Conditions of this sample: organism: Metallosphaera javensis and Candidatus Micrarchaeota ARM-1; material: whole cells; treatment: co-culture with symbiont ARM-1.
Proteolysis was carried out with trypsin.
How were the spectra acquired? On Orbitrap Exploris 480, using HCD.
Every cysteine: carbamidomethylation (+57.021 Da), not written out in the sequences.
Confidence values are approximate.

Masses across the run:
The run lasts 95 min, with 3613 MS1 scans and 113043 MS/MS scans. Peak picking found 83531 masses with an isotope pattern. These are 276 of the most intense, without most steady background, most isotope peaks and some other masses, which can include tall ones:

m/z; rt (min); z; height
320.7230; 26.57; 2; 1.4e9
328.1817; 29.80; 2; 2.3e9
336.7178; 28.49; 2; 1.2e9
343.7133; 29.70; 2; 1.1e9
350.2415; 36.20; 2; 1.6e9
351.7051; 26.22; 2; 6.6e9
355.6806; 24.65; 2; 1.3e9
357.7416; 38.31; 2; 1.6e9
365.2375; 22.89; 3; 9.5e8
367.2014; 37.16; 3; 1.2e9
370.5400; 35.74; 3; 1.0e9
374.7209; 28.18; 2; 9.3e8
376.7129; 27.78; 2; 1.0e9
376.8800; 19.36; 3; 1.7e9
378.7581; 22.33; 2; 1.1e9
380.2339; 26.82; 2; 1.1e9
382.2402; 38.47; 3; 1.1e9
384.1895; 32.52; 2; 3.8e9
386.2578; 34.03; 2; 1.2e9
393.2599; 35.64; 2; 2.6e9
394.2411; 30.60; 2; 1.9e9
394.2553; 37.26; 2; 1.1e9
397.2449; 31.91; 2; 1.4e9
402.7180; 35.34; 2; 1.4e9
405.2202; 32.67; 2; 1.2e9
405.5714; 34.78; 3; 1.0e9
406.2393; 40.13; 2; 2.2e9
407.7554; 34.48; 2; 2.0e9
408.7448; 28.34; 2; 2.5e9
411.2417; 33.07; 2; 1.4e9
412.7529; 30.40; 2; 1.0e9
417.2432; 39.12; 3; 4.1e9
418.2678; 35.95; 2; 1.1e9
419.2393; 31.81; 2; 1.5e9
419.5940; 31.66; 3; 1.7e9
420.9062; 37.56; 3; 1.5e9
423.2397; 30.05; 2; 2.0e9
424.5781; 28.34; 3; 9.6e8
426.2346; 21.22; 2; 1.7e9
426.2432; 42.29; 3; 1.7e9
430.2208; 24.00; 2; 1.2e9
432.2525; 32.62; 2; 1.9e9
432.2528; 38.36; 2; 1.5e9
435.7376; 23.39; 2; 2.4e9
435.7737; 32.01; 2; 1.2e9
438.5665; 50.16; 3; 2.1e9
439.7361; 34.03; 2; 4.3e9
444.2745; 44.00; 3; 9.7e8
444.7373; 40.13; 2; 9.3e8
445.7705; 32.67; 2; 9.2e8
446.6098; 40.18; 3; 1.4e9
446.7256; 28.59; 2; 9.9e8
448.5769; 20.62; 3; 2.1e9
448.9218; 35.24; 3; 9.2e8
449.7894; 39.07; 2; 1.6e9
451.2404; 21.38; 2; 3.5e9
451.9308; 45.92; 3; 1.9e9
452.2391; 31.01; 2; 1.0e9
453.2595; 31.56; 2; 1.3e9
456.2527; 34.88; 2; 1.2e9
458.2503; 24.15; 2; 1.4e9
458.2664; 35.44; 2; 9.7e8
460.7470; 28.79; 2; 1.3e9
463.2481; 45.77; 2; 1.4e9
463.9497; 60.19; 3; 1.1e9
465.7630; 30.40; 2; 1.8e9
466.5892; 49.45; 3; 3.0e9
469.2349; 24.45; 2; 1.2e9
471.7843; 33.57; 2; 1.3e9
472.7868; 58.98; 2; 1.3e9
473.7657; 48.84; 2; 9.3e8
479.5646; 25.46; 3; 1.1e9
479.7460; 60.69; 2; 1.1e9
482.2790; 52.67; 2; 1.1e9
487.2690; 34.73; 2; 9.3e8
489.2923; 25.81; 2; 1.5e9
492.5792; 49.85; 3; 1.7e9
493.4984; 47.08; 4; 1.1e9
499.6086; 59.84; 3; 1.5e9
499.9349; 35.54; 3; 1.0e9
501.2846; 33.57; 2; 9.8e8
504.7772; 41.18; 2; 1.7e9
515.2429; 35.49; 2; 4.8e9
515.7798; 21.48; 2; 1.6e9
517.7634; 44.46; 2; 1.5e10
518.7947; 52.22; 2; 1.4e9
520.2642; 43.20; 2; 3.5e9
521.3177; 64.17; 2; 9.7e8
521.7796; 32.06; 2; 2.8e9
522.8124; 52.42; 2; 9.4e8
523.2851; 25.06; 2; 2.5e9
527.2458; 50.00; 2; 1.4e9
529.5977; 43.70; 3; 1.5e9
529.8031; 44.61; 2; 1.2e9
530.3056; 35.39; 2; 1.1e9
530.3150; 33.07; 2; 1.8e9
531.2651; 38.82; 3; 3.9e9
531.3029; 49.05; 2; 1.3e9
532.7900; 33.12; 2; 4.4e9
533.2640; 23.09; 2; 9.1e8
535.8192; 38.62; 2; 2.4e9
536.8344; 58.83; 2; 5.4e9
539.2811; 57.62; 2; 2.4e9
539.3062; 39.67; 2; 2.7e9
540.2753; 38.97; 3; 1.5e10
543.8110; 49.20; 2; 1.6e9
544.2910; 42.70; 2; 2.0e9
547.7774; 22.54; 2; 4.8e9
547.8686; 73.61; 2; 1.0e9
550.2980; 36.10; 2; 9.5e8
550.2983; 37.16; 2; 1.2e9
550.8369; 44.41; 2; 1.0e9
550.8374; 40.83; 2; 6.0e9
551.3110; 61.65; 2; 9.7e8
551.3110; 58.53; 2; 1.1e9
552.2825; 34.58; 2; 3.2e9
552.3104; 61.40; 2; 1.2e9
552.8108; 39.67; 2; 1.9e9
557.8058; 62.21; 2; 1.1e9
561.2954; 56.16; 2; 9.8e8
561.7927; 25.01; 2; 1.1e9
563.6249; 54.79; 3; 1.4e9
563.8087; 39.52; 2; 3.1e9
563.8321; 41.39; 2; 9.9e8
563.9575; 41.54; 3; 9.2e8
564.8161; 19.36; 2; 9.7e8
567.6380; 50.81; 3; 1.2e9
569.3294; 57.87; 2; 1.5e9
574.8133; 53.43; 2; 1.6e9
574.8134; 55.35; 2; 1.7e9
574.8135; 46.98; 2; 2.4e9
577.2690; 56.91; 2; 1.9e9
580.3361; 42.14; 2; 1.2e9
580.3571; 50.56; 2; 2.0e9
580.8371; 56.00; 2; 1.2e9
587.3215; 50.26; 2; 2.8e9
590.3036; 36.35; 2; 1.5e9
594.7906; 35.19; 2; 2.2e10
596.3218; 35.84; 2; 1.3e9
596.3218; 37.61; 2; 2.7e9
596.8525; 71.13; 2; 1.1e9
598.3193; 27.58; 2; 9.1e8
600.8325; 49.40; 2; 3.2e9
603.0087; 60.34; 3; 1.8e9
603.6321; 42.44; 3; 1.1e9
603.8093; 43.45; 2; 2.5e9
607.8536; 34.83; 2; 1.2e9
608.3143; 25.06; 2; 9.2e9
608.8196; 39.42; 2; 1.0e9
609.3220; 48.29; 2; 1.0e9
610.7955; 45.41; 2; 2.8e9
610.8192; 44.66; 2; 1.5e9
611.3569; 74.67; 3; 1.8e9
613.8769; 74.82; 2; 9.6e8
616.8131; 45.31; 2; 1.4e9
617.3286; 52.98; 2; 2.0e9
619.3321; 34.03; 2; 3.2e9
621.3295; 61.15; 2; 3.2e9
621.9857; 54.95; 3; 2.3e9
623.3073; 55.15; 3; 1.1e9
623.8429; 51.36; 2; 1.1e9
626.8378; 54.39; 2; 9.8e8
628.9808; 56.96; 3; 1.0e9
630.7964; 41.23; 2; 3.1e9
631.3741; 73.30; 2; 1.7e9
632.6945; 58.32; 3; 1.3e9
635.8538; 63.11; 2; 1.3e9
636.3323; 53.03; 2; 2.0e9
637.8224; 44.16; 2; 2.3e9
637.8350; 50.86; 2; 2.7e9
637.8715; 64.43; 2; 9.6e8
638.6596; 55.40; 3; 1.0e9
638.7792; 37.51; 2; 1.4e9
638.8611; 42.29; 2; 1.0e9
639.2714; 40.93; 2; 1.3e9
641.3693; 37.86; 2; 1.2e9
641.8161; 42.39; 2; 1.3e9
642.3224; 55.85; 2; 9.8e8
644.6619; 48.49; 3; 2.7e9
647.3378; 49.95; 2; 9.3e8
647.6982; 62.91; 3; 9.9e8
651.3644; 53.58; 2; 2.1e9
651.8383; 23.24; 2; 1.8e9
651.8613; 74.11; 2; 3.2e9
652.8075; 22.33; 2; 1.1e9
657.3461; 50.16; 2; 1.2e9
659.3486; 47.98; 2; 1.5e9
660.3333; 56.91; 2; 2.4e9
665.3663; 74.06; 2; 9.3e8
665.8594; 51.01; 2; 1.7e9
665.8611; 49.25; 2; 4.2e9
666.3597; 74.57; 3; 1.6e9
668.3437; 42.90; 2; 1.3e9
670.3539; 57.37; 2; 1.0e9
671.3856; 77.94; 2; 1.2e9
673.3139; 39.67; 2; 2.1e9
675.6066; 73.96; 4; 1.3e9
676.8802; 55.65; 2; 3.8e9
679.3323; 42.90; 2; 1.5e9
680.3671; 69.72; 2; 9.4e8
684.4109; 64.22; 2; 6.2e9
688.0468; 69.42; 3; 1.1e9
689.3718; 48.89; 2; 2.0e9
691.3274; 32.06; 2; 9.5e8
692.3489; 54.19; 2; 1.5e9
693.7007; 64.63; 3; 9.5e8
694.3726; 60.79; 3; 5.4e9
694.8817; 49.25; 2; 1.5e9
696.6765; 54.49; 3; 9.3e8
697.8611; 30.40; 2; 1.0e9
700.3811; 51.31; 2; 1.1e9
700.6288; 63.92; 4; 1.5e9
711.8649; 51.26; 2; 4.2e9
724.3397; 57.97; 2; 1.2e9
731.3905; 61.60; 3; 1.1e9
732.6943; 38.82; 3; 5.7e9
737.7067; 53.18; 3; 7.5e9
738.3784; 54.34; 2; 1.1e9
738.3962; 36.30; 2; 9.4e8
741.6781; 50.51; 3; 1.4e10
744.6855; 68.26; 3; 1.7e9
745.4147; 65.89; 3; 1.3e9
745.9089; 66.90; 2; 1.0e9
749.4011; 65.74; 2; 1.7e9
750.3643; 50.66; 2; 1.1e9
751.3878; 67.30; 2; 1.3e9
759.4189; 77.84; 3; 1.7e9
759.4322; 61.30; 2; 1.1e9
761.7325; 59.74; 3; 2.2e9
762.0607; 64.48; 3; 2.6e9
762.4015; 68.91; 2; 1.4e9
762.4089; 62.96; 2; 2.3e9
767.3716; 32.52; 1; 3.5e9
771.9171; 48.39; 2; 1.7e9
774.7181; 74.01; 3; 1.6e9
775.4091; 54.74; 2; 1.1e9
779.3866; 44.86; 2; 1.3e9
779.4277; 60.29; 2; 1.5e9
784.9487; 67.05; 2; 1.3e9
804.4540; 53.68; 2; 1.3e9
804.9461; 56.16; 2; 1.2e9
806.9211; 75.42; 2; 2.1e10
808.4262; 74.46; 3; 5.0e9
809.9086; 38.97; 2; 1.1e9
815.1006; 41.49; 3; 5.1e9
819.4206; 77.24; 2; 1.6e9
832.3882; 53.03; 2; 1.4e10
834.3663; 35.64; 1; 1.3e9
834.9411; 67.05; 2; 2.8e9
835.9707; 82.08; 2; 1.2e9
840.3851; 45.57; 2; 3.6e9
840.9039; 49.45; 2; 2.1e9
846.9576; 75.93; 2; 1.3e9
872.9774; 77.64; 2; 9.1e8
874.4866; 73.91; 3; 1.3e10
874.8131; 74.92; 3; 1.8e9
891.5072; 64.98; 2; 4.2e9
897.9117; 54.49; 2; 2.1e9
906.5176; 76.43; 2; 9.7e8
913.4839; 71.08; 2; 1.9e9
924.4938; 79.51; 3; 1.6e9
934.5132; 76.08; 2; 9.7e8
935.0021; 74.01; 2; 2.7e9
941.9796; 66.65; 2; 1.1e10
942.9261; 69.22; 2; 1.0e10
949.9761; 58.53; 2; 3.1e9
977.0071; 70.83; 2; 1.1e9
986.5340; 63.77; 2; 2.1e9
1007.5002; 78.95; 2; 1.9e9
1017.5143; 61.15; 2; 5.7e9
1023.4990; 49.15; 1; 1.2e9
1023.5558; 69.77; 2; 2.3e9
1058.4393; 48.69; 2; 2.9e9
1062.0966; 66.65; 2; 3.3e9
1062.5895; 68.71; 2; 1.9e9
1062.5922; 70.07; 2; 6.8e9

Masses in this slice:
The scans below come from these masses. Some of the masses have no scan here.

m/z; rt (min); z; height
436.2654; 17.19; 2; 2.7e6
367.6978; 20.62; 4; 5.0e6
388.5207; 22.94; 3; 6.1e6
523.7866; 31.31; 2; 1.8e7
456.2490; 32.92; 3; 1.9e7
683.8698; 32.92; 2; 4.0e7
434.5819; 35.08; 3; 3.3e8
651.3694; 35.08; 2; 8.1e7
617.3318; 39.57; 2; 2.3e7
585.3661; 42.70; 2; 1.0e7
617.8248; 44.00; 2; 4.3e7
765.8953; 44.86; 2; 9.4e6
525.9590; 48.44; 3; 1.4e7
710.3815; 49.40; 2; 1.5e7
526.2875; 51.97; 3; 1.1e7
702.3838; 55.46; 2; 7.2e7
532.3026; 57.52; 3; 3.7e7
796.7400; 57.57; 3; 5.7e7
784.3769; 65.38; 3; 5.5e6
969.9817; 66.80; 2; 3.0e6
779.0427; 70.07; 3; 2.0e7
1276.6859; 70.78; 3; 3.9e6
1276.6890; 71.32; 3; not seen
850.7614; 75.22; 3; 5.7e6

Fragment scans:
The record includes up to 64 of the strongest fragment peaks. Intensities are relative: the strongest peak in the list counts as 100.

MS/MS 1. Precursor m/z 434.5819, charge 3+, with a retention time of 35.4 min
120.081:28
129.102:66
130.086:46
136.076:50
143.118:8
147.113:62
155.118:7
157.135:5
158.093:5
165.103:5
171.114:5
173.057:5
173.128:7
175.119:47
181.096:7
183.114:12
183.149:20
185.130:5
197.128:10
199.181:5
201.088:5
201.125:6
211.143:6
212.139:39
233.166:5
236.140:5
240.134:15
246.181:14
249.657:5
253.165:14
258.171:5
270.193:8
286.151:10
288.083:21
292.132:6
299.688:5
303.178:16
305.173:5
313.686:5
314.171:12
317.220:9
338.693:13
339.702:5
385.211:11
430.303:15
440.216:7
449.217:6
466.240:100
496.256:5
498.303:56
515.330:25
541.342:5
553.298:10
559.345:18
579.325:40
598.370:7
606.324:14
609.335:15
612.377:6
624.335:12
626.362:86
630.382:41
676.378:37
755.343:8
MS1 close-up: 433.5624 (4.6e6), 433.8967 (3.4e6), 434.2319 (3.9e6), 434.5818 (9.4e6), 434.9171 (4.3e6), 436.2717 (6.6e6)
Peptide call: LRLDQPLYQR, probability 99%
Fragment annotation: 136.076 (imm Y); 158.093 (y1-NH3); 175.119 (y1); 183.149 (int PL-CO); 211.143 (int PL); 249.657 (b4++); 253.165 (b2-NH3); 270.193 (b2); 286.151 (y2-NH3); 303.178 (y2); 305.173 (b5-NH3++); 313.686 (b5++); 338.693 (y5++); 449.217 (y3-NH3); 466.240 (y3); 498.303 (b4); 579.325 (y4); 598.370 (a5); 609.335 (b5-NH3); 626.362 (b5); 676.378 (y5)

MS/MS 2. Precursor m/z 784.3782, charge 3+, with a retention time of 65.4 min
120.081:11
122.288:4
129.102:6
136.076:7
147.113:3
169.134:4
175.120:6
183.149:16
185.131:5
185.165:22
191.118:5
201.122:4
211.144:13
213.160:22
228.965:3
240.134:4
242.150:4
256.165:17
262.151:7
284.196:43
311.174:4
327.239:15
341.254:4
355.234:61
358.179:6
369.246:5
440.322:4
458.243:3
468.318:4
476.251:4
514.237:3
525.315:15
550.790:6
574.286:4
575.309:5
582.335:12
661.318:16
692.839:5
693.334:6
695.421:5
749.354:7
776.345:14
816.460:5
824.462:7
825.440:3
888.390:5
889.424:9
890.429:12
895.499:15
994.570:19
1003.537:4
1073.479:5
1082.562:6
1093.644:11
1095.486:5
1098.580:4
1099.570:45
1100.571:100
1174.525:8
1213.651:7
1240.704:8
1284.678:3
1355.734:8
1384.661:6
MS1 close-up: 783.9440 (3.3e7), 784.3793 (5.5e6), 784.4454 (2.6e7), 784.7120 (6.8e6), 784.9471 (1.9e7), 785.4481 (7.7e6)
Peptide call: AFPIM(ox)YLDPITGQTSWHDSR, probability 90%
Fragment annotation: 120.081 (imm F); 136.076 (imm Y); 175.120 (y1); 191.118 (a2); 262.151 (y2); 514.237 (y4); 692.839 (y12++); 888.390 (y7); 1073.479 (y9); 1174.525 (y10); 1384.661 (y12)

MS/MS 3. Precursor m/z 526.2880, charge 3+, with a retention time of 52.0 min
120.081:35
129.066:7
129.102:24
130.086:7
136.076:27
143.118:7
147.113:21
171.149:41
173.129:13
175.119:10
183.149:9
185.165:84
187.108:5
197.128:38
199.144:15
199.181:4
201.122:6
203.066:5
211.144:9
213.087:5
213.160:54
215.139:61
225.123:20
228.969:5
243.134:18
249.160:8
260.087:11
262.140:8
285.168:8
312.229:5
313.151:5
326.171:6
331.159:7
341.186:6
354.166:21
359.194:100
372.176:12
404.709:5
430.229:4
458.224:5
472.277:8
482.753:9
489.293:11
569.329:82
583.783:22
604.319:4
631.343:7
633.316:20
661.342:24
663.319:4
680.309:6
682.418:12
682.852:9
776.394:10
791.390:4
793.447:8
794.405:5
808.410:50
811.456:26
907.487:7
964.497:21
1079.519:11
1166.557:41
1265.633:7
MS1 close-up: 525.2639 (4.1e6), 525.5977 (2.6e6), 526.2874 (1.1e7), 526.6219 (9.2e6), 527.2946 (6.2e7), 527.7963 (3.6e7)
Peptide call: VLVVSN(deam)GVFGDRWK, probability 99%
Fragment annotation: 120.081 (imm F); 129.102 (y1-H2O); 130.086 (y1-NH3); 147.113 (y1); 185.165 (a2); 213.160 (b2); 260.087 (int SN(deam)G); 312.229 (b3); 404.709 (y6++); 482.753 (y8++); 489.293 (y3); 583.783 (y10++); 604.319 (y4); 633.316 (y11++); 661.342 (y5); 682.852 (y12++); 791.390 (y6-NH3); 808.410 (y6); 964.497 (y8); 1079.519 (y9); 1166.557 (y10); 1265.633 (y11)

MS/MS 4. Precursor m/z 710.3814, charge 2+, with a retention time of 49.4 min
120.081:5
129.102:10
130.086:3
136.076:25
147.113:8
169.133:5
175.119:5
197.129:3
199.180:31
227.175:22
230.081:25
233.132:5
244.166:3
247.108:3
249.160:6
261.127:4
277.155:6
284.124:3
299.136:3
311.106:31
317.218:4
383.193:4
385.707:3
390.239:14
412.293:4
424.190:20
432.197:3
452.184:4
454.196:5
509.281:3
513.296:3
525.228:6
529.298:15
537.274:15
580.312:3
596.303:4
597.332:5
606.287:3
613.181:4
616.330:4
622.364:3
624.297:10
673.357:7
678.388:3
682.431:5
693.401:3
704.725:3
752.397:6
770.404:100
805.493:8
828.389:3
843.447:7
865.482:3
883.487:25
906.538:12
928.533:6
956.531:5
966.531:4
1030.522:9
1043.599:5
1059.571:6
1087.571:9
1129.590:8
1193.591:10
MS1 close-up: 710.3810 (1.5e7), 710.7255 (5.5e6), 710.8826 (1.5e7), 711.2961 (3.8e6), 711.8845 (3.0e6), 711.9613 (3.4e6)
Peptide call: IIYM(ox)LPGSPDAVK, probability 99%
Fragment annotation: 129.102 (y1-H2O); 130.086 (y1-NH3); 136.076 (imm Y); 147.113 (y1); 199.180 (a2); 227.175 (b2); 233.132 (int M(ox)L-CO); 249.160 (int IY-CO); 261.127 (int M(ox)L); 277.155 (int IY); 284.124 (int PDA); 311.106 (int YM(ox)); 317.218 (y3); 383.193 (int PDAV); 385.707 (y8++); 390.239 (b3); 424.190 (int IYM(ox)); 454.196 (int PGSPD); 509.281 (a4); 525.228 (int PGSPDA); 529.298 (y5); 537.274 (b4); 616.330 (y6); 673.357 (y7); 752.397 (y8-H2O); 770.404 (y8); 865.482 (y9-H2O); 883.487 (y9); 966.531 (y10-CH4SO); 1030.522 (y10); 1129.590 (y11-CH4SO); 1193.591 (y11)

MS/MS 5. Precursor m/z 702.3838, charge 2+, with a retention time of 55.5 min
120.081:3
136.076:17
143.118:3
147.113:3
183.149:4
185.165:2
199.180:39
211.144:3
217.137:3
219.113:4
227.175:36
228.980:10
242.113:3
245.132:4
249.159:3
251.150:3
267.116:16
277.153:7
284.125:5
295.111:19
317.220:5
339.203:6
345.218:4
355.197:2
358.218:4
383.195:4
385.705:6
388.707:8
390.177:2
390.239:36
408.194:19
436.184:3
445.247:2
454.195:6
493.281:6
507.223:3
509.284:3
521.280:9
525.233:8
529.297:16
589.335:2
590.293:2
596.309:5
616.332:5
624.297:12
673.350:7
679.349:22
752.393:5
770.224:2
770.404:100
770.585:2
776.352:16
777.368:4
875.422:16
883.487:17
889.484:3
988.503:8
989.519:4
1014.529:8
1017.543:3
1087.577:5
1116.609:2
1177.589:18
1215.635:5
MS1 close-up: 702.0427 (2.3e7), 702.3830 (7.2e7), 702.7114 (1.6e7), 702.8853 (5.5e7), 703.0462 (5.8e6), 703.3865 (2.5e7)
Against scan 4, this peptide measures about 16.00 Da lighter. The peaks in common include scan 4's y1, y3, y5, y6, y7, y8, y8++ and y9. Moved by the same mass: that scan's b4 to 521.280, y10 to 1014.529, y11 to 1177.589.
Peptide call: IIYMLPGSPDAVK, probability 99%
Fragment annotation: 136.076 (imm Y); 147.113 (y1); 183.149 (int LP-CO); 199.180 (a2); 211.144 (int LP); 217.137 (int ML-CO); 227.175 (b2); 242.113 (int PGS); 245.132 (int ML); 249.159 (int IY-CO); 267.116 (int YM-CO); 277.153 (int IY); 284.125 (int PDA); 295.111 (int YM); 317.220 (y3); 355.197 (int LPGS); 383.195 (int PDAV); 385.705 (y8++); 390.239 (b3); 408.194 (int IYM); 454.195 (int PGSPD); 493.281 (a4); 521.280 (b4); 525.233 (int PGSPDA); 529.297 (y5); 616.332 (y6); 673.350 (y7); 752.393 (y8-H2O); 770.404 (y8); 883.487 (y9); 1014.529 (y10); 1177.589 (y11)
Further peaks fit a co-eluting peptide: IHAATANPLQVVVAETEQGR, charge 3, m/z 702.04; its peaks: 251.150 (b2); 590.293 (y5); 679.349 (b7); 889.484 (b9); 988.503 (y9); 1017.543 (b10); 1087.577 (y10); 1116.609 (b11); 1215.635 (y11)

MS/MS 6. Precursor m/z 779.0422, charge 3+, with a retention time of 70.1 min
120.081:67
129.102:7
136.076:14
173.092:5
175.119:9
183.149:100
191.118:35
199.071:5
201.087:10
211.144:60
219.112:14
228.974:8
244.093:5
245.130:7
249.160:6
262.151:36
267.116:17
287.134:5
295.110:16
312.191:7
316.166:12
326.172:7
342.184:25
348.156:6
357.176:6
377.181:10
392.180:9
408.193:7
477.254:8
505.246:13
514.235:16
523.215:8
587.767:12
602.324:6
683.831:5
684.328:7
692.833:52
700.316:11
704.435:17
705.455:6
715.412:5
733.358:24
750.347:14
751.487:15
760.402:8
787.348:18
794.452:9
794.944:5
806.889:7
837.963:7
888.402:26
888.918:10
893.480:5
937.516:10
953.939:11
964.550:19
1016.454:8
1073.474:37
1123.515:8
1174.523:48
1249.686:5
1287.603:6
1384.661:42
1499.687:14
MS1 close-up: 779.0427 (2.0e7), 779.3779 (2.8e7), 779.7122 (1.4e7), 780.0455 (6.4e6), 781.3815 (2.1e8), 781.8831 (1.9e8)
Against scan 2, the neutral mass is about 16.01 Da lighter. Shared peaks include that scan's y1, y2, y4, y7, y9, y10, y12 and y12++.
Peptide call: AFPIMYLDPITGQTSWHDSR, probability 99%
Fragment annotation: 120.081 (imm F); 136.076 (imm Y); 175.119 (y1); 183.149 (int PI-CO); 191.118 (a2); 211.144 (int PI); 219.112 (b2); 245.130 (int FP); 262.151 (y2); 267.116 (int MY-CO); 287.134 (int TGQ); 295.110 (int MY); 312.191 (int PIT); 316.166 (b3); 326.172 (int LDP); 342.184 (int PIM); 377.181 (y3); 392.180 (int YLD); 408.193 (int IMY); 505.246 (int PIMY); 514.235 (y4); 587.767 (y10++); 683.831 (y12-H2O++); 684.328 (y12-H2O++ isotope); 692.833 (y12++); 700.316 (y5); 733.358 (int PIMYLD); 750.347 (y13++); 787.348 (y6); 806.889 (y14++); 888.402 (y7); 953.939 (y16++); 1016.454 (y8); 1073.474 (y9); 1174.523 (y10); 1287.603 (y11); 1384.661 (y12); 1499.687 (y13)

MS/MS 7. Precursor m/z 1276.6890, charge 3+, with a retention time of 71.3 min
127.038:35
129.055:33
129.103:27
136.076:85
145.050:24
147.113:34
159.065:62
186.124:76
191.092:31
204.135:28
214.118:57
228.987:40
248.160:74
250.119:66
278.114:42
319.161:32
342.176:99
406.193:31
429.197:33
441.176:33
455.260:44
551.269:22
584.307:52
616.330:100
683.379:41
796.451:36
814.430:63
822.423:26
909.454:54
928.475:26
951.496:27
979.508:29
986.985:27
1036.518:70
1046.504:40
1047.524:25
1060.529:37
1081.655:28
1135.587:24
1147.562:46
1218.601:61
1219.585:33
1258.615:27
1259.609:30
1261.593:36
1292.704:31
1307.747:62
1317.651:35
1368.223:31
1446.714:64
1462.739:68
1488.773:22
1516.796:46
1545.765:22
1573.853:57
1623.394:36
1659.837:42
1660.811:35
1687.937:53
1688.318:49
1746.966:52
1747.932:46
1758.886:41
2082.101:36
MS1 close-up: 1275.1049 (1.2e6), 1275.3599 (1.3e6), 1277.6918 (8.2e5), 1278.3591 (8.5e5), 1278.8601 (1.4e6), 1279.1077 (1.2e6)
Peptide call: NVQIEVLGQIGRPINDPLIVNVEVATHSGTITSDTK, probability 99%
Fragment annotation: 129.103 (y1-H2O); 147.113 (y1); 186.124 (a2); 214.118 (b2); 248.160 (y2); 342.176 (b3); 455.260 (b4); 551.269 (y5); 584.307 (b5); 683.379 (b6); 796.451 (b7); 822.423 (y8); 909.454 (y9); 1046.504 (y10); 1147.562 (y11); 1218.601 (y12); 1307.747 (b12); 1317.651 (y13); 1446.714 (y14); 1516.796 (y29++); 1545.765 (y15); 1573.853 (b30-H2O++); 1659.837 (y16); 1746.966 (b16); 1758.886 (y17); 2082.101 (y20)

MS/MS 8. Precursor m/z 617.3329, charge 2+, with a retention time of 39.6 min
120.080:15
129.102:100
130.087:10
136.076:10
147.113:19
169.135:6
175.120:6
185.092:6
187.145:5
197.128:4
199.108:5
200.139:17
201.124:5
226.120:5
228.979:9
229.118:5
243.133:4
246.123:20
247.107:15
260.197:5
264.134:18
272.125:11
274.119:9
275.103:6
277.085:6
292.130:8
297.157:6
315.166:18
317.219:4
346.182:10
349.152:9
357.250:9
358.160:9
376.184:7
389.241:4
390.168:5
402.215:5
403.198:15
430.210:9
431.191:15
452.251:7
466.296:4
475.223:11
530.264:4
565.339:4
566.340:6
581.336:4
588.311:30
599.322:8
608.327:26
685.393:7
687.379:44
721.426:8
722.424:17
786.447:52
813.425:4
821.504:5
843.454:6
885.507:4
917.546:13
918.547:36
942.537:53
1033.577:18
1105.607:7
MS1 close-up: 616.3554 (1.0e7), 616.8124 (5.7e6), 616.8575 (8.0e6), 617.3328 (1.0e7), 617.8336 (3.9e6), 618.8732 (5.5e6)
Peptide call: QYGVVVIENGR, probability 99%
Fragment annotation: 136.076 (imm Y); 175.120 (y1); 264.134 (a2); 274.119 (b2-H2O); 275.103 (b2-NH3); 292.130 (b2); 346.182 (y3); 349.152 (b3); 430.210 (b4-H2O); 431.191 (b4-NH3); 475.223 (y4); 530.264 (b5-NH3); 588.311 (y5); 608.327 (p-H2O++); 687.379 (y6); 786.447 (y7); 885.507 (y8); 942.537 (y9); 1105.607 (y10)

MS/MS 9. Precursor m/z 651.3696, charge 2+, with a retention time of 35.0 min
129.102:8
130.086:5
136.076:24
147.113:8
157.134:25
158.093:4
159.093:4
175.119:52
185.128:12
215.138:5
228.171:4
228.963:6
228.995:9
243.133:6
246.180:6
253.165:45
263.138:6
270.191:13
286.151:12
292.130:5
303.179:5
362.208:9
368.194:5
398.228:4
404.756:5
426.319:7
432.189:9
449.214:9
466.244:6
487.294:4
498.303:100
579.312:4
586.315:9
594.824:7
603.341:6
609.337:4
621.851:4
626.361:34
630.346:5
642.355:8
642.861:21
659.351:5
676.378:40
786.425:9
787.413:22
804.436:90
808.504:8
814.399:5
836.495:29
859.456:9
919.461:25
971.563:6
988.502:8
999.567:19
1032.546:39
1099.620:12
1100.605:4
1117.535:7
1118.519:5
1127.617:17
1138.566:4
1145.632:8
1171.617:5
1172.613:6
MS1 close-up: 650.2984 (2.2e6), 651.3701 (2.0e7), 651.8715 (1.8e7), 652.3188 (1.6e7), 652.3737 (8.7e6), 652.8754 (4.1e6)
The same neutral mass as scan 1, at another charge and at about the same time. The peaks in common include scan 1's b2, b4, b5, y1, y2, y3 and y5.
Peptide call: LRLDQPLYQR, probability 99%
Fragment annotation: 136.076 (imm Y); 158.093 (y1-NH3); 175.119 (y1); 253.165 (b2-NH3); 270.191 (b2); 286.151 (y2-NH3); 292.130 (int YQ); 303.179 (y2); 362.208 (b6++); 449.214 (y3-NH3); 466.244 (y3); 498.303 (b4); 586.315 (y9-NH3++); 594.824 (y9++); 609.337 (b5-NH3); 626.361 (b5); 642.355 (p-H2O++); 642.861 (p-NH3++); 659.351 (y5-NH3); 676.378 (y5); 787.413 (y6-NH3); 804.436 (y6); 808.504 (a7); 836.495 (b7); 919.461 (y7); 971.563 (a8); 999.567 (b8); 1032.546 (y8); 1099.620 (a9); 1127.617 (b9); 1171.617 (y9-NH3); 1172.613 (y9-NH3 isotope)

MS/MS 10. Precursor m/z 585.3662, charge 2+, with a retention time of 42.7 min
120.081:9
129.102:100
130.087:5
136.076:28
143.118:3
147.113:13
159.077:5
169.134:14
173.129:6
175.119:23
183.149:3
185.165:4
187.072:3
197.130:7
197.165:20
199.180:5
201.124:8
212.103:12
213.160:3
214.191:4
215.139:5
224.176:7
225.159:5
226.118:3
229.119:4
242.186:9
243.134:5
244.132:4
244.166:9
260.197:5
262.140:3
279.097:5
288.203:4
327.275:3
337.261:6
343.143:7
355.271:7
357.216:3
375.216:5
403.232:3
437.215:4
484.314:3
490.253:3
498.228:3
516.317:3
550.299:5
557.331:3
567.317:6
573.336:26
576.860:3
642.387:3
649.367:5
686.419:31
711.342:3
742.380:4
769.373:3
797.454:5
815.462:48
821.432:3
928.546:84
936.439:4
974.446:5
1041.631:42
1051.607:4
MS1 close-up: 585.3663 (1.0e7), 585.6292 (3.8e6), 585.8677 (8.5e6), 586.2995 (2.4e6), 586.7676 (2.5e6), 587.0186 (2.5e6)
Peptide call: KLIELGLVER, probability 99%
Fragment annotation: 175.119 (y1); 185.165 (int LV-CO); 201.124 (int VE-CO); 213.160 (int LV); 214.191 (a2); 215.139 (int IE-CO); 224.176 (b2-H2O); 225.159 (b2-NH3); 229.119 (int VE); 242.186 (b2); 243.134 (int IE); 327.275 (a3); 337.261 (b3-H2O); 355.271 (b3); 403.232 (y3); 484.314 (b4); 516.317 (y4); 573.336 (y5); 686.419 (y6); 797.454 (y7-H2O); 815.462 (y7); 928.546 (y8); 1041.631 (y9)

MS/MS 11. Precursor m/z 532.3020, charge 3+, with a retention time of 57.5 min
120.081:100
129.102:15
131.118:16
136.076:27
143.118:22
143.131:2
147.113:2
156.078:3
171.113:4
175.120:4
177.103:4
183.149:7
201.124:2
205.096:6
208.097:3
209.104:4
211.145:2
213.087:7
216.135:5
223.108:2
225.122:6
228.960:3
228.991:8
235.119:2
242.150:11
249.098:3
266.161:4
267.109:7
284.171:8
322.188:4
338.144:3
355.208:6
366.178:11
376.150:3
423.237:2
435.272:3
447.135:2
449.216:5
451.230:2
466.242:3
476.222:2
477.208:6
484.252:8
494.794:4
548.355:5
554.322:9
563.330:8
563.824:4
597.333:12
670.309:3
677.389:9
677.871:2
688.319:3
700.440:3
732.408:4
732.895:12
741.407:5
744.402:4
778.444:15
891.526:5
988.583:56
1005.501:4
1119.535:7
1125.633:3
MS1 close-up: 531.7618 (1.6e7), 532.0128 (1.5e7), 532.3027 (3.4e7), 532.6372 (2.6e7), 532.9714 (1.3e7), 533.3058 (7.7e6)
Peptide call: not identified

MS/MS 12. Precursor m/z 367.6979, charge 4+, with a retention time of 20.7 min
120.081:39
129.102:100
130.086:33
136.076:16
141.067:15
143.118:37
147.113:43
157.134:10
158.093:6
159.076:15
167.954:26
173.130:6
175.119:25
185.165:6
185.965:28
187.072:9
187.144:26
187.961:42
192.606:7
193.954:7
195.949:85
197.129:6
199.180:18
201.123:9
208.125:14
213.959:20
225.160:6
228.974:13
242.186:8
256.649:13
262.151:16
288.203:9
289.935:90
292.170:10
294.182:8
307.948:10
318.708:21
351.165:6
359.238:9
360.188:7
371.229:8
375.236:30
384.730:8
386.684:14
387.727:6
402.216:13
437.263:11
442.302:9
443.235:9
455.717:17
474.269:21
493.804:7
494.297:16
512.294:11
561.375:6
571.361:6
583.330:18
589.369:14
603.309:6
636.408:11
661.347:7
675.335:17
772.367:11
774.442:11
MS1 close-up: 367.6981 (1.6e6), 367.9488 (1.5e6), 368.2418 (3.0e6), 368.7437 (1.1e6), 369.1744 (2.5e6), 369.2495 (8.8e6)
Peptide call: K(me)YHEEALAHLSR, probability 85% / something unlisted, probability 15%
Fragment annotation: 136.076 (imm Y); 158.093 (y1-NH3); 175.119 (y1); 256.649 (y4++); 262.151 (y2); 292.170 (y5++); 351.165 (b5++); 375.236 (y3); 386.684 (b6++); 443.235 (b3); 512.294 (y4); 583.330 (y5); 772.367 (b6)

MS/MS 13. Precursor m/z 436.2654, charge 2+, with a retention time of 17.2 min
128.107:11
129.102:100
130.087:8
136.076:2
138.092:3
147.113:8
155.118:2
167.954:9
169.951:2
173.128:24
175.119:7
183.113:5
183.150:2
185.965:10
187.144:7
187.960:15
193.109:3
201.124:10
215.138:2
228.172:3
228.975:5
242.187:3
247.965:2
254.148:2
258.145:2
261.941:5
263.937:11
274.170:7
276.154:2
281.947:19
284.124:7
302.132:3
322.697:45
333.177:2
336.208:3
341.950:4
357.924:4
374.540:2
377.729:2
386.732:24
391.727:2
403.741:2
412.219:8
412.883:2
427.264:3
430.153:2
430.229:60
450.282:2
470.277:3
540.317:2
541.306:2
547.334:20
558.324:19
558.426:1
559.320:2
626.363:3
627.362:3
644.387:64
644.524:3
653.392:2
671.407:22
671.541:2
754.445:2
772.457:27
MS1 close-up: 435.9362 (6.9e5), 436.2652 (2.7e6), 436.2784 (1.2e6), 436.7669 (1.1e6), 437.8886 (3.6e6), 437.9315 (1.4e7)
Peptide call: VTLKPGEK, probability 99%
Fragment annotation: 129.102 (y1-H2O); 130.087 (y1-NH3); 147.113 (y1); 173.128 (a2); 183.113 (b2-H2O); 201.124 (b2); 258.145 (y2-H2O); 276.154 (y2); 284.124 (int PGE); 333.177 (y3); 336.208 (y6++); 377.729 (y7-H2O++); 386.732 (y7++); 412.219 (y4-H2O); 427.264 (p-H2O++); 430.229 (y4); 540.317 (y5-H2O); 558.324 (y5); 653.392 (y6-H2O); 671.407 (y6); 754.445 (y7-H2O); 772.457 (y7)

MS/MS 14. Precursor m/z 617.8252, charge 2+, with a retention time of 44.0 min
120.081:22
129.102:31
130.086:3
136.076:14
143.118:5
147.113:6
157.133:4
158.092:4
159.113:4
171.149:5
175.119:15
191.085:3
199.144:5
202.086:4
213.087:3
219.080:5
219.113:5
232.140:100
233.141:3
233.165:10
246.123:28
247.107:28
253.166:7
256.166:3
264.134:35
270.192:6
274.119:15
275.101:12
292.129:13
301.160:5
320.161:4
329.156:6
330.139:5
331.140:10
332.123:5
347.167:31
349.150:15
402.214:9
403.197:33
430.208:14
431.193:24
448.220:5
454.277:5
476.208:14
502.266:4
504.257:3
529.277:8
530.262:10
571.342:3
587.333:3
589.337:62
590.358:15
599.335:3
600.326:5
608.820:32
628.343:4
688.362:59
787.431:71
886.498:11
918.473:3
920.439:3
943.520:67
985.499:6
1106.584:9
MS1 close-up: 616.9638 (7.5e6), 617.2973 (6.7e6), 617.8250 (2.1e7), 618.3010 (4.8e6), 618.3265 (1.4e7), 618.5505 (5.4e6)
Against scan 8, the neutral mass is about 0.98 Da heavier. The peaks in common include that scan's b2, b3 and y1. Moved by the same mass: scan 8's y3 to 347.167, y4 to 476.208, y6 to 688.362, y7 to 787.431, y8 to 886.498.
Peptide call: QYGVVVIEN(deam)GR, probability 99%
Fragment annotation: 136.076 (imm Y); 158.092 (y1-NH3); 171.149 (int VV-CO); 175.119 (y1); 199.144 (int VV); 232.140 (y2); 233.141 (y2 isotope); 256.166 (int GVV); 264.134 (a2); 274.119 (b2-H2O); 275.101 (b2-NH3); 292.129 (b2); 320.161 (int YGV); 329.156 (y3-H2O); 330.139 (y3-NH3); 331.140 (b3-H2O); 332.123 (b3-NH3); 347.167 (y3); 349.150 (b3); 430.208 (b4-H2O); 431.193 (b4-NH3); 448.220 (b4); 476.208 (y4); 529.277 (b5-H2O); 530.262 (b5-NH3); 608.820 (p-H2O++); 628.343 (b6-H2O); 688.362 (y6); 787.431 (y7); 886.498 (y8); 943.520 (y9); 985.499 (b9-H2O); 1106.584 (y10)

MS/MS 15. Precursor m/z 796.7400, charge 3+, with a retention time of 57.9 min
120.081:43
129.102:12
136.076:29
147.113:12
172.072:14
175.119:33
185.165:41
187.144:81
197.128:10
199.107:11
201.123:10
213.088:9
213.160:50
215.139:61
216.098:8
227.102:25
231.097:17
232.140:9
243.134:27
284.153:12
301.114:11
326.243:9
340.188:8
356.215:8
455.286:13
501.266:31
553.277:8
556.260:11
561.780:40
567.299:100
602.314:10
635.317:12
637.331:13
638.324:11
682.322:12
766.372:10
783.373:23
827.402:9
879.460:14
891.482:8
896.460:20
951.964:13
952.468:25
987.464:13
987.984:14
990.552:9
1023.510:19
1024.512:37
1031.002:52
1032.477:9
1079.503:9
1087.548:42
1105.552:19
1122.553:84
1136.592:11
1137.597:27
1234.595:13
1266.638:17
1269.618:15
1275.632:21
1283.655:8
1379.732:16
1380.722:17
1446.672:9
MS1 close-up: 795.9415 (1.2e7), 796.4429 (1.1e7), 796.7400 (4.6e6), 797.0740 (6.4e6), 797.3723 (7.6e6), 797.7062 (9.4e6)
Peptide call: TLISASNRVPDEPELEALYDR, probability 99%
Fragment annotation: 136.076 (imm Y); 175.119 (y1); 187.144 (a2); 197.128 (b2-H2O); 215.139 (b2); 340.188 (int PEL); 553.277 (y9++); 637.331 (y5); 766.372 (y6); 879.460 (y7); 951.964 (y16++); 952.468 (y16++ isotope); 1031.002 (y18++); 1087.548 (y19++); 1105.552 (y9); 1136.592 (b11-H2O); 1137.597 (b11-NH3); 1234.595 (y10); 1266.638 (b12-NH3); 1283.655 (b12); 1380.722 (b13); 1446.672 (y12)

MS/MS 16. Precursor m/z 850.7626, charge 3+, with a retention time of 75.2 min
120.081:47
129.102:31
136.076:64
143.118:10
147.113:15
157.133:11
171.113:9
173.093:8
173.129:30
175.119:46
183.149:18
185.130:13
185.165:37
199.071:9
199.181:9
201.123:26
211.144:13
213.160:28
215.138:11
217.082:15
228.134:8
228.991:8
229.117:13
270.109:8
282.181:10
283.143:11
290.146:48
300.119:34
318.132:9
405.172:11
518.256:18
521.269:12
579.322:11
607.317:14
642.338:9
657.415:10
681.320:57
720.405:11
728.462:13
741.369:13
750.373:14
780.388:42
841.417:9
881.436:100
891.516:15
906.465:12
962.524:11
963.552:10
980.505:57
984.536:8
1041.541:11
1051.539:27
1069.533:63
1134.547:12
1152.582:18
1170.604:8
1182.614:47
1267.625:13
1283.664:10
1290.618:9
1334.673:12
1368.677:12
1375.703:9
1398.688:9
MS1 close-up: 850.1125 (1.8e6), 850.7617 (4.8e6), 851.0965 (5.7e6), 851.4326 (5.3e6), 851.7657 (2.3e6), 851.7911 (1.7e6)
Peptide call: LDIGAHIEGYITDTAVTVYLDDR, probability 99%
Fragment annotation: 136.076 (imm Y); 143.118 (int IG-CO); 171.113 (int IG); 173.093 (int TA); 175.119 (y1); 199.071 (int TD-H2O); 201.123 (a2); 215.138 (int IT); 217.082 (int TD); 229.117 (b2); 290.146 (y2); 300.119 (int TDT-H2O); 318.132 (int TDT); 405.172 (y3); 518.256 (y4); 579.322 (a6); 607.317 (b6); 642.338 (b12++); 681.320 (y5); 720.405 (b7); 741.369 (y13++); 750.373 (b14++); 780.388 (y6); 881.436 (y7); 906.465 (b9); 980.505 (y8); 1041.541 (a10); 1051.539 (y9); 1069.533 (b10); 1152.582 (y10); 1182.614 (b11); 1267.625 (y11); 1283.664 (b12); 1368.677 (y12); 1398.688 (b13)

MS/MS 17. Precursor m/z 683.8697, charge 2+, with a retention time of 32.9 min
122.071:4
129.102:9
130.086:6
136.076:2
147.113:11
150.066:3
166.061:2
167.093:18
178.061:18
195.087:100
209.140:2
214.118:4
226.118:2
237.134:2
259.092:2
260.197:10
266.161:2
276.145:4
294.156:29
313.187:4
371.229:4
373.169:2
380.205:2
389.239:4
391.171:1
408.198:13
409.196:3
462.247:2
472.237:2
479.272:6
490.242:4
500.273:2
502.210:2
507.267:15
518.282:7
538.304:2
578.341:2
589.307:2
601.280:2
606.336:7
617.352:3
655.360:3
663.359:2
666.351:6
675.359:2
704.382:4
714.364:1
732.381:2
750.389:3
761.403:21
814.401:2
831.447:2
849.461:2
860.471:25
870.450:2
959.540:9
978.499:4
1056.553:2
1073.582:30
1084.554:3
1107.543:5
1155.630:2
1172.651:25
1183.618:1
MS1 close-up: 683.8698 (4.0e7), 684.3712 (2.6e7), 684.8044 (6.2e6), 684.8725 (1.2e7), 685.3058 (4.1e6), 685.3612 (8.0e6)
Peptide call: GHVNVVGSVEELK, probability 99%
Fragment annotation: 129.102 (y1-H2O); 130.086 (y1-NH3); 147.113 (y1); 167.093 (a2); 195.087 (b2); 209.140 (int HV-CO); 214.118 (int VN); 237.134 (int HV); 259.092 (int EE); 260.197 (y2); 266.161 (a3); 276.145 (b3-H2O); 294.156 (b3); 313.187 (int VNV); 371.229 (y3-H2O); 373.169 (int GSVE); 380.205 (a4); 389.239 (y3); 391.171 (b4-NH3); 408.198 (b4); 479.272 (a5); 490.242 (b5-NH3); 500.273 (y4-H2O); 507.267 (b5); 518.282 (y4); 578.341 (a6); 589.307 (b6-NH3); 606.336 (b6); 617.352 (y5); 655.360 (y12++); 663.359 (b7); 675.359 (p-NH3++); 704.382 (y6); 732.381 (b8-H2O); 750.389 (b8); 761.403 (y7); 831.447 (b9-H2O); 849.461 (b9); 860.471 (y8); 959.540 (y9); 978.499 (b10); 1056.553 (y10-NH3); 1073.582 (y10); 1107.543 (b11); 1155.630 (y11-NH3); 1172.651 (y11)

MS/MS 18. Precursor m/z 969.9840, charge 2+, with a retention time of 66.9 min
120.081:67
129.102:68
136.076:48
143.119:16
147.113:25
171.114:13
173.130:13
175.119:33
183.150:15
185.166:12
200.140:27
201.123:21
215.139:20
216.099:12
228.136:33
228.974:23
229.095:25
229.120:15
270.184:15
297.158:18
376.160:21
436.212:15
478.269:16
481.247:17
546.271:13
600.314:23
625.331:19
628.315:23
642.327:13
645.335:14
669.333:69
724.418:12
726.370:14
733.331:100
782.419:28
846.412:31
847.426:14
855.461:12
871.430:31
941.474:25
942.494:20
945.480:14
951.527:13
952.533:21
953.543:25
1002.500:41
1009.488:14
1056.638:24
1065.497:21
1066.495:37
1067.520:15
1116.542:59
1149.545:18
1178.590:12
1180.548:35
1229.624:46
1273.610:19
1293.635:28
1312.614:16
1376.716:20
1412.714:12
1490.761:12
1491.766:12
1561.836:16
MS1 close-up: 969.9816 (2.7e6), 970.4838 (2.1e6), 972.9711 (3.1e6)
Peptide call: VGINNFLNGYLPAENM(ox)R picked at isotope +1, probability 95%
Fragment annotation: 120.081 (imm F); 129.102 (a2); 136.076 (imm Y); 175.119 (y1); 270.184 (b3); 376.160 (int NNF); 481.247 (b5-NH3); 628.315 (b6-NH3); 645.335 (b6); 669.333 (y6-CH4SO); 733.331 (y6); 782.419 (y7-CH4SO); 846.412 (y7); 945.480 (y8-CH4SO); 1002.500 (y9-CH4SO); 1009.488 (y8); 1066.495 (y9); 1116.542 (y10-CH4SO); 1180.548 (y10); 1229.624 (y11-CH4SO); 1293.635 (y11)

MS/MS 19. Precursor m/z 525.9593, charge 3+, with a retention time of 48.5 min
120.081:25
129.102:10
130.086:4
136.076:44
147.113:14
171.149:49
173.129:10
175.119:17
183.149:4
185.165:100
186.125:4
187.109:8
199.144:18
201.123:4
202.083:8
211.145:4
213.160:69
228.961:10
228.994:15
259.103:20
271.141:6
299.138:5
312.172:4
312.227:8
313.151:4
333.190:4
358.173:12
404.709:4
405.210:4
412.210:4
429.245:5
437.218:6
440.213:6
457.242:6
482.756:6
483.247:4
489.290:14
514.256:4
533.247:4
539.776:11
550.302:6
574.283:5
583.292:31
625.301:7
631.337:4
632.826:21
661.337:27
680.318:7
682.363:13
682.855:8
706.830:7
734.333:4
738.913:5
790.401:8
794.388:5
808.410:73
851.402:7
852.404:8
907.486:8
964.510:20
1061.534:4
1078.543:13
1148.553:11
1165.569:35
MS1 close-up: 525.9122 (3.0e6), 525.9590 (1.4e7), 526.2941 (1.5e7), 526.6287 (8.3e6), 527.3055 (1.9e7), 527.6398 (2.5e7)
Against scan 3, this peptide measures about 0.99 Da lighter. Shared peaks include that scan's b3, y1, y3, y5, y6, y6++, y8 and y8++. Shifted by that mass, divided by the ion's charge: scan 3's y9 to 1078.543, y10 to 1165.569, y10++ to 583.292, y11++ to 632.826, y12++ to 682.363.
Peptide call: VLVVSNGVFGDRWK, probability 99%
Fragment annotation: 120.081 (imm F); 129.102 (y1-H2O); 130.086 (y1-NH3); 147.113 (y1); 171.149 (int VV-CO); 185.165 (a2); 187.109 (int VS); 199.144 (int VV); 202.083 (int SN); 213.160 (b2); 259.103 (int SNG); 271.141 (int NGV); 312.227 (b3); 333.190 (y2); 358.173 (int VSNG); 404.709 (y6++); 482.756 (y8++); 489.290 (y3); 539.776 (y9++); 574.283 (y10-H2O++); 583.292 (y10++); 632.826 (y11++); 661.337 (y5); 682.363 (y12++); 738.913 (y13++); 790.401 (y6-H2O); 808.410 (y6); 907.486 (y7); 964.510 (y8); 1061.534 (y9-NH3); 1078.543 (y9); 1148.553 (y10-NH3); 1165.569 (y10)

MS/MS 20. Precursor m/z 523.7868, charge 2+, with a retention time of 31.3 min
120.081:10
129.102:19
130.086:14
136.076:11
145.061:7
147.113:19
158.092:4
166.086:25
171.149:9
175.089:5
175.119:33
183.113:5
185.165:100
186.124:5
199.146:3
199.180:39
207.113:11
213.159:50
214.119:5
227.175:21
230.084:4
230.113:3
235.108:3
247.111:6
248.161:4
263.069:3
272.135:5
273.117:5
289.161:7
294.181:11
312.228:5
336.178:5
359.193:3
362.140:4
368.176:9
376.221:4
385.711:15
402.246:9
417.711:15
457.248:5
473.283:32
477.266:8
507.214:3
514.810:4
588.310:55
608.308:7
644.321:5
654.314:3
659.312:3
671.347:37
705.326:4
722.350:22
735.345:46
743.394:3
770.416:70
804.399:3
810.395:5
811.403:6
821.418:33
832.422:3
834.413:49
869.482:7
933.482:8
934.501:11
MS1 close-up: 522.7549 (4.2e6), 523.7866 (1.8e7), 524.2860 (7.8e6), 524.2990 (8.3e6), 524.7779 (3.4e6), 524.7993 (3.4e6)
Peptide call: LVVM(ox)DAINR, probability 99%
Fragment annotation: 158.092 (y1-NH3); 171.149 (int VV-CO); 175.119 (y1); 185.165 (a2); 199.146 (int VV); 213.159 (b2); 247.111 (int VM(ox)); 263.069 (int M(ox)D); 272.135 (y2-NH3); 289.161 (y2); 312.228 (b3); 336.178 (y6-CH4SO++); 362.140 (int VM(ox)D); 368.176 (y6++); 385.711 (y7-CH4SO++); 402.246 (y3); 417.711 (y7++); 473.283 (y4); 588.310 (y5); 671.347 (y6-CH4SO); 735.345 (y6); 770.416 (y7-CH4SO); 834.413 (y7); 869.482 (y8-CH4SO); 933.482 (y8)

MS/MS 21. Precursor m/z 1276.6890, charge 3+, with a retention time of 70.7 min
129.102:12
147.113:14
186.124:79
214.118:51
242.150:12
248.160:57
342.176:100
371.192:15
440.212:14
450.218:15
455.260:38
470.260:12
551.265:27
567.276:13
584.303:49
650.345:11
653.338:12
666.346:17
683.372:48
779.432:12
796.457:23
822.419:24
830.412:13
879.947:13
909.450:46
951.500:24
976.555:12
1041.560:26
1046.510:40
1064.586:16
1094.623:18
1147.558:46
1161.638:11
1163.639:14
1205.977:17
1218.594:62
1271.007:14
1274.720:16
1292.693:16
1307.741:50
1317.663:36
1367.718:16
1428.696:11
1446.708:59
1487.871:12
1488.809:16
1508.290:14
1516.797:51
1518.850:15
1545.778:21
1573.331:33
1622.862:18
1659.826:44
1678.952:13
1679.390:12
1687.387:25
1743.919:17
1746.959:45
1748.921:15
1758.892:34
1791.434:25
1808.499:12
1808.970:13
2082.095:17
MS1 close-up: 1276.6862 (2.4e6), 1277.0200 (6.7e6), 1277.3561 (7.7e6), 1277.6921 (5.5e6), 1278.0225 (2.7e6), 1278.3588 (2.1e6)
Same precursor as scan 7. The peaks in common include scan 7's y12, y13, y14, y15, y16, y17, y20 and y29++.
Peptide call: NVQIEVLGQIGRPINDPLIVNVEVATHSGTITSDTK, probability 99%
Fragment annotation: 129.102 (y1-H2O); 147.113 (y1); 186.124 (a2); 214.118 (b2); 242.150 (int QI); 248.160 (y2); 342.176 (b3); 371.192 (int QIE); 440.212 (int PIND); 450.218 (y4); 455.260 (b4); 470.260 (int VQIE); 551.265 (y5); 567.276 (b5-NH3); 584.303 (b5); 650.345 (int PINDPL); 666.346 (b6-NH3); 683.372 (b6); 779.432 (b7-NH3); 796.457 (b7); 822.419 (y8); 830.412 (y16++); 879.947 (y17++); 909.450 (y9); 1041.560 (y20++); 1046.510 (y10); 1094.623 (b10); 1147.558 (y11); 1218.594 (y12); 1271.007 (p-NH3+++); 1307.741 (b12); 1317.663 (y13); 1367.718 (y26++); 1428.696 (y14-H2O); 1446.708 (y14); 1508.290 (y29-NH3++); 1516.797 (y29++); 1545.778 (y15); 1573.331 (y30++); 1622.862 (y31++); 1659.826 (y16); 1687.387 (y32++); 1746.959 (b16); 1758.892 (y17); 2082.095 (y20)

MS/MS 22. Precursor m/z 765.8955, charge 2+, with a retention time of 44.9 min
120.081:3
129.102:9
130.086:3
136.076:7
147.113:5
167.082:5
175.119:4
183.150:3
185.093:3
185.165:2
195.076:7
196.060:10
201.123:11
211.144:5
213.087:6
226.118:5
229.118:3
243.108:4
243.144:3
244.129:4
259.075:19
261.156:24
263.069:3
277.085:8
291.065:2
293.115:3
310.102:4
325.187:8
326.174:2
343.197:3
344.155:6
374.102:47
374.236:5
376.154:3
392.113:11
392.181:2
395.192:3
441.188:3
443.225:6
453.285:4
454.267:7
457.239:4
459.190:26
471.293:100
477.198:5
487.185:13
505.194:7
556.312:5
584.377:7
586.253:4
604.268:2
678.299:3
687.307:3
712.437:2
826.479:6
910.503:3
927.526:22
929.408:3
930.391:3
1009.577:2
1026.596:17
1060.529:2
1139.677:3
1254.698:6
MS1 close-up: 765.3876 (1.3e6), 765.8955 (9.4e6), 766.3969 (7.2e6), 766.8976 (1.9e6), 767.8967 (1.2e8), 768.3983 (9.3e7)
Peptide call: EM(ox)DIVTNQIPLNK, probability 99%
Fragment annotation: 129.102 (y1-H2O); 130.086 (y1-NH3); 147.113 (y1); 183.150 (int IP-CO); 201.123 (int VT); 211.144 (int IP); 213.087 (b2-CH4SO); 229.118 (int DI); 243.108 (int NQ); 243.144 (y2-H2O); 244.129 (y2-NH3); 259.075 (b2-H2O); 261.156 (y2); 263.069 (int M(ox)D); 277.085 (b2); 325.187 (int PLN); 344.155 (int TNQ); 374.102 (b3-H2O); 374.236 (y3); 376.154 (int M(ox)DI); 392.113 (b3); 443.225 (int VTNQ); 453.285 (y4-H2O); 454.267 (y4-NH3); 457.239 (int TNQI); 471.293 (y4); 477.198 (a4); 487.185 (b4-H2O); 505.194 (b4); 584.377 (y5); 586.253 (b5-H2O); 604.268 (b5); 687.307 (b6-H2O); 712.437 (y6); 826.479 (y7); 910.503 (y8-NH3); 927.526 (y8); 929.408 (b8-H2O); 930.391 (b8-NH3); 1009.577 (y9-NH3); 1026.596 (y9); 1139.677 (y10); 1254.698 (y11)

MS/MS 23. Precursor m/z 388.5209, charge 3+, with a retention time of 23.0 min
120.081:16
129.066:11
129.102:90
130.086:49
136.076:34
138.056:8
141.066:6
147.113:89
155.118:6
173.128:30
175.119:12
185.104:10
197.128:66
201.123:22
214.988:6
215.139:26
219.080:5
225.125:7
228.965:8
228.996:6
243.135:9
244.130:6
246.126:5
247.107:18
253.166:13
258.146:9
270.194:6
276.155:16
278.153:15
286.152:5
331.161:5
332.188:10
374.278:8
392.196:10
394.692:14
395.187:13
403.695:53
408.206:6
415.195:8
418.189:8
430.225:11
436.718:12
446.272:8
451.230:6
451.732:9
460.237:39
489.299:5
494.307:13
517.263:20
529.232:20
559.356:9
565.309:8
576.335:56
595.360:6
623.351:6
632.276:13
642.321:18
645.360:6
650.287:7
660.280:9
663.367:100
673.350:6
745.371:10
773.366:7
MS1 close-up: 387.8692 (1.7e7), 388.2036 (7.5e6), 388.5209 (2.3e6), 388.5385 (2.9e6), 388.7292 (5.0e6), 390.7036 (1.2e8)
Peptide call: QYGSYDRFK, probability 98%
Fragment annotation: 120.081 (imm F); 129.102 (y1-H2O); 130.086 (y1-NH3); 136.076 (imm Y); 147.113 (y1); 408.206 (y6++); 436.718 (y7++); 565.309 (y4)

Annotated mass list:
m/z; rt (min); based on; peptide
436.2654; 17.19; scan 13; VTLKPGEK
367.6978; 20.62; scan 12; K(me)YHEEALAHLSR
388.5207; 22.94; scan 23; QYGSYDRFK
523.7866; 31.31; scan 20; LVVM(ox)DAINR
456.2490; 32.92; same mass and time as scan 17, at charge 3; GHVNVVGSVEELK
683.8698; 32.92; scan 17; GHVNVVGSVEELK
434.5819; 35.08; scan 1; LRLDQPLYQR
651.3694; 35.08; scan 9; LRLDQPLYQR
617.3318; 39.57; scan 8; QYGVVVIENGR
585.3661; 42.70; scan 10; KLIELGLVER
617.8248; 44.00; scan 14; QYGVVVIEN(deam)GR
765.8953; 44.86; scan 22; EM(ox)DIVTNQIPLNK
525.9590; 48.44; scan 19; VLVVSNGVFGDRWK
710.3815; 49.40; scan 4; IIYM(ox)LPGSPDAVK
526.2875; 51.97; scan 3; VLVVSN(deam)GVFGDRWK
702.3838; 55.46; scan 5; IIYMLPGSPDAVK
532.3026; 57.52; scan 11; unassigned
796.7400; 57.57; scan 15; TLISASNRVPDEPELEALYDR
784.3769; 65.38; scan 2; AFPIM(ox)YLDPITGQTSWHDSR
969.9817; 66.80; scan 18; VGINNFLNGYLPAENM(ox)R picked at isotope +1
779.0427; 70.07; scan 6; AFPIMYLDPITGQTSWHDSR
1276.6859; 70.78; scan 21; NVQIEVLGQIGRPINDPLIVNVEVATHSGTITSDTK
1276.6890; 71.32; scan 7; NVQIEVLGQIGRPINDPLIVNVEVATHSGTITSDTK
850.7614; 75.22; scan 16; LDIGAHIEGYITDTAVTVYLDDR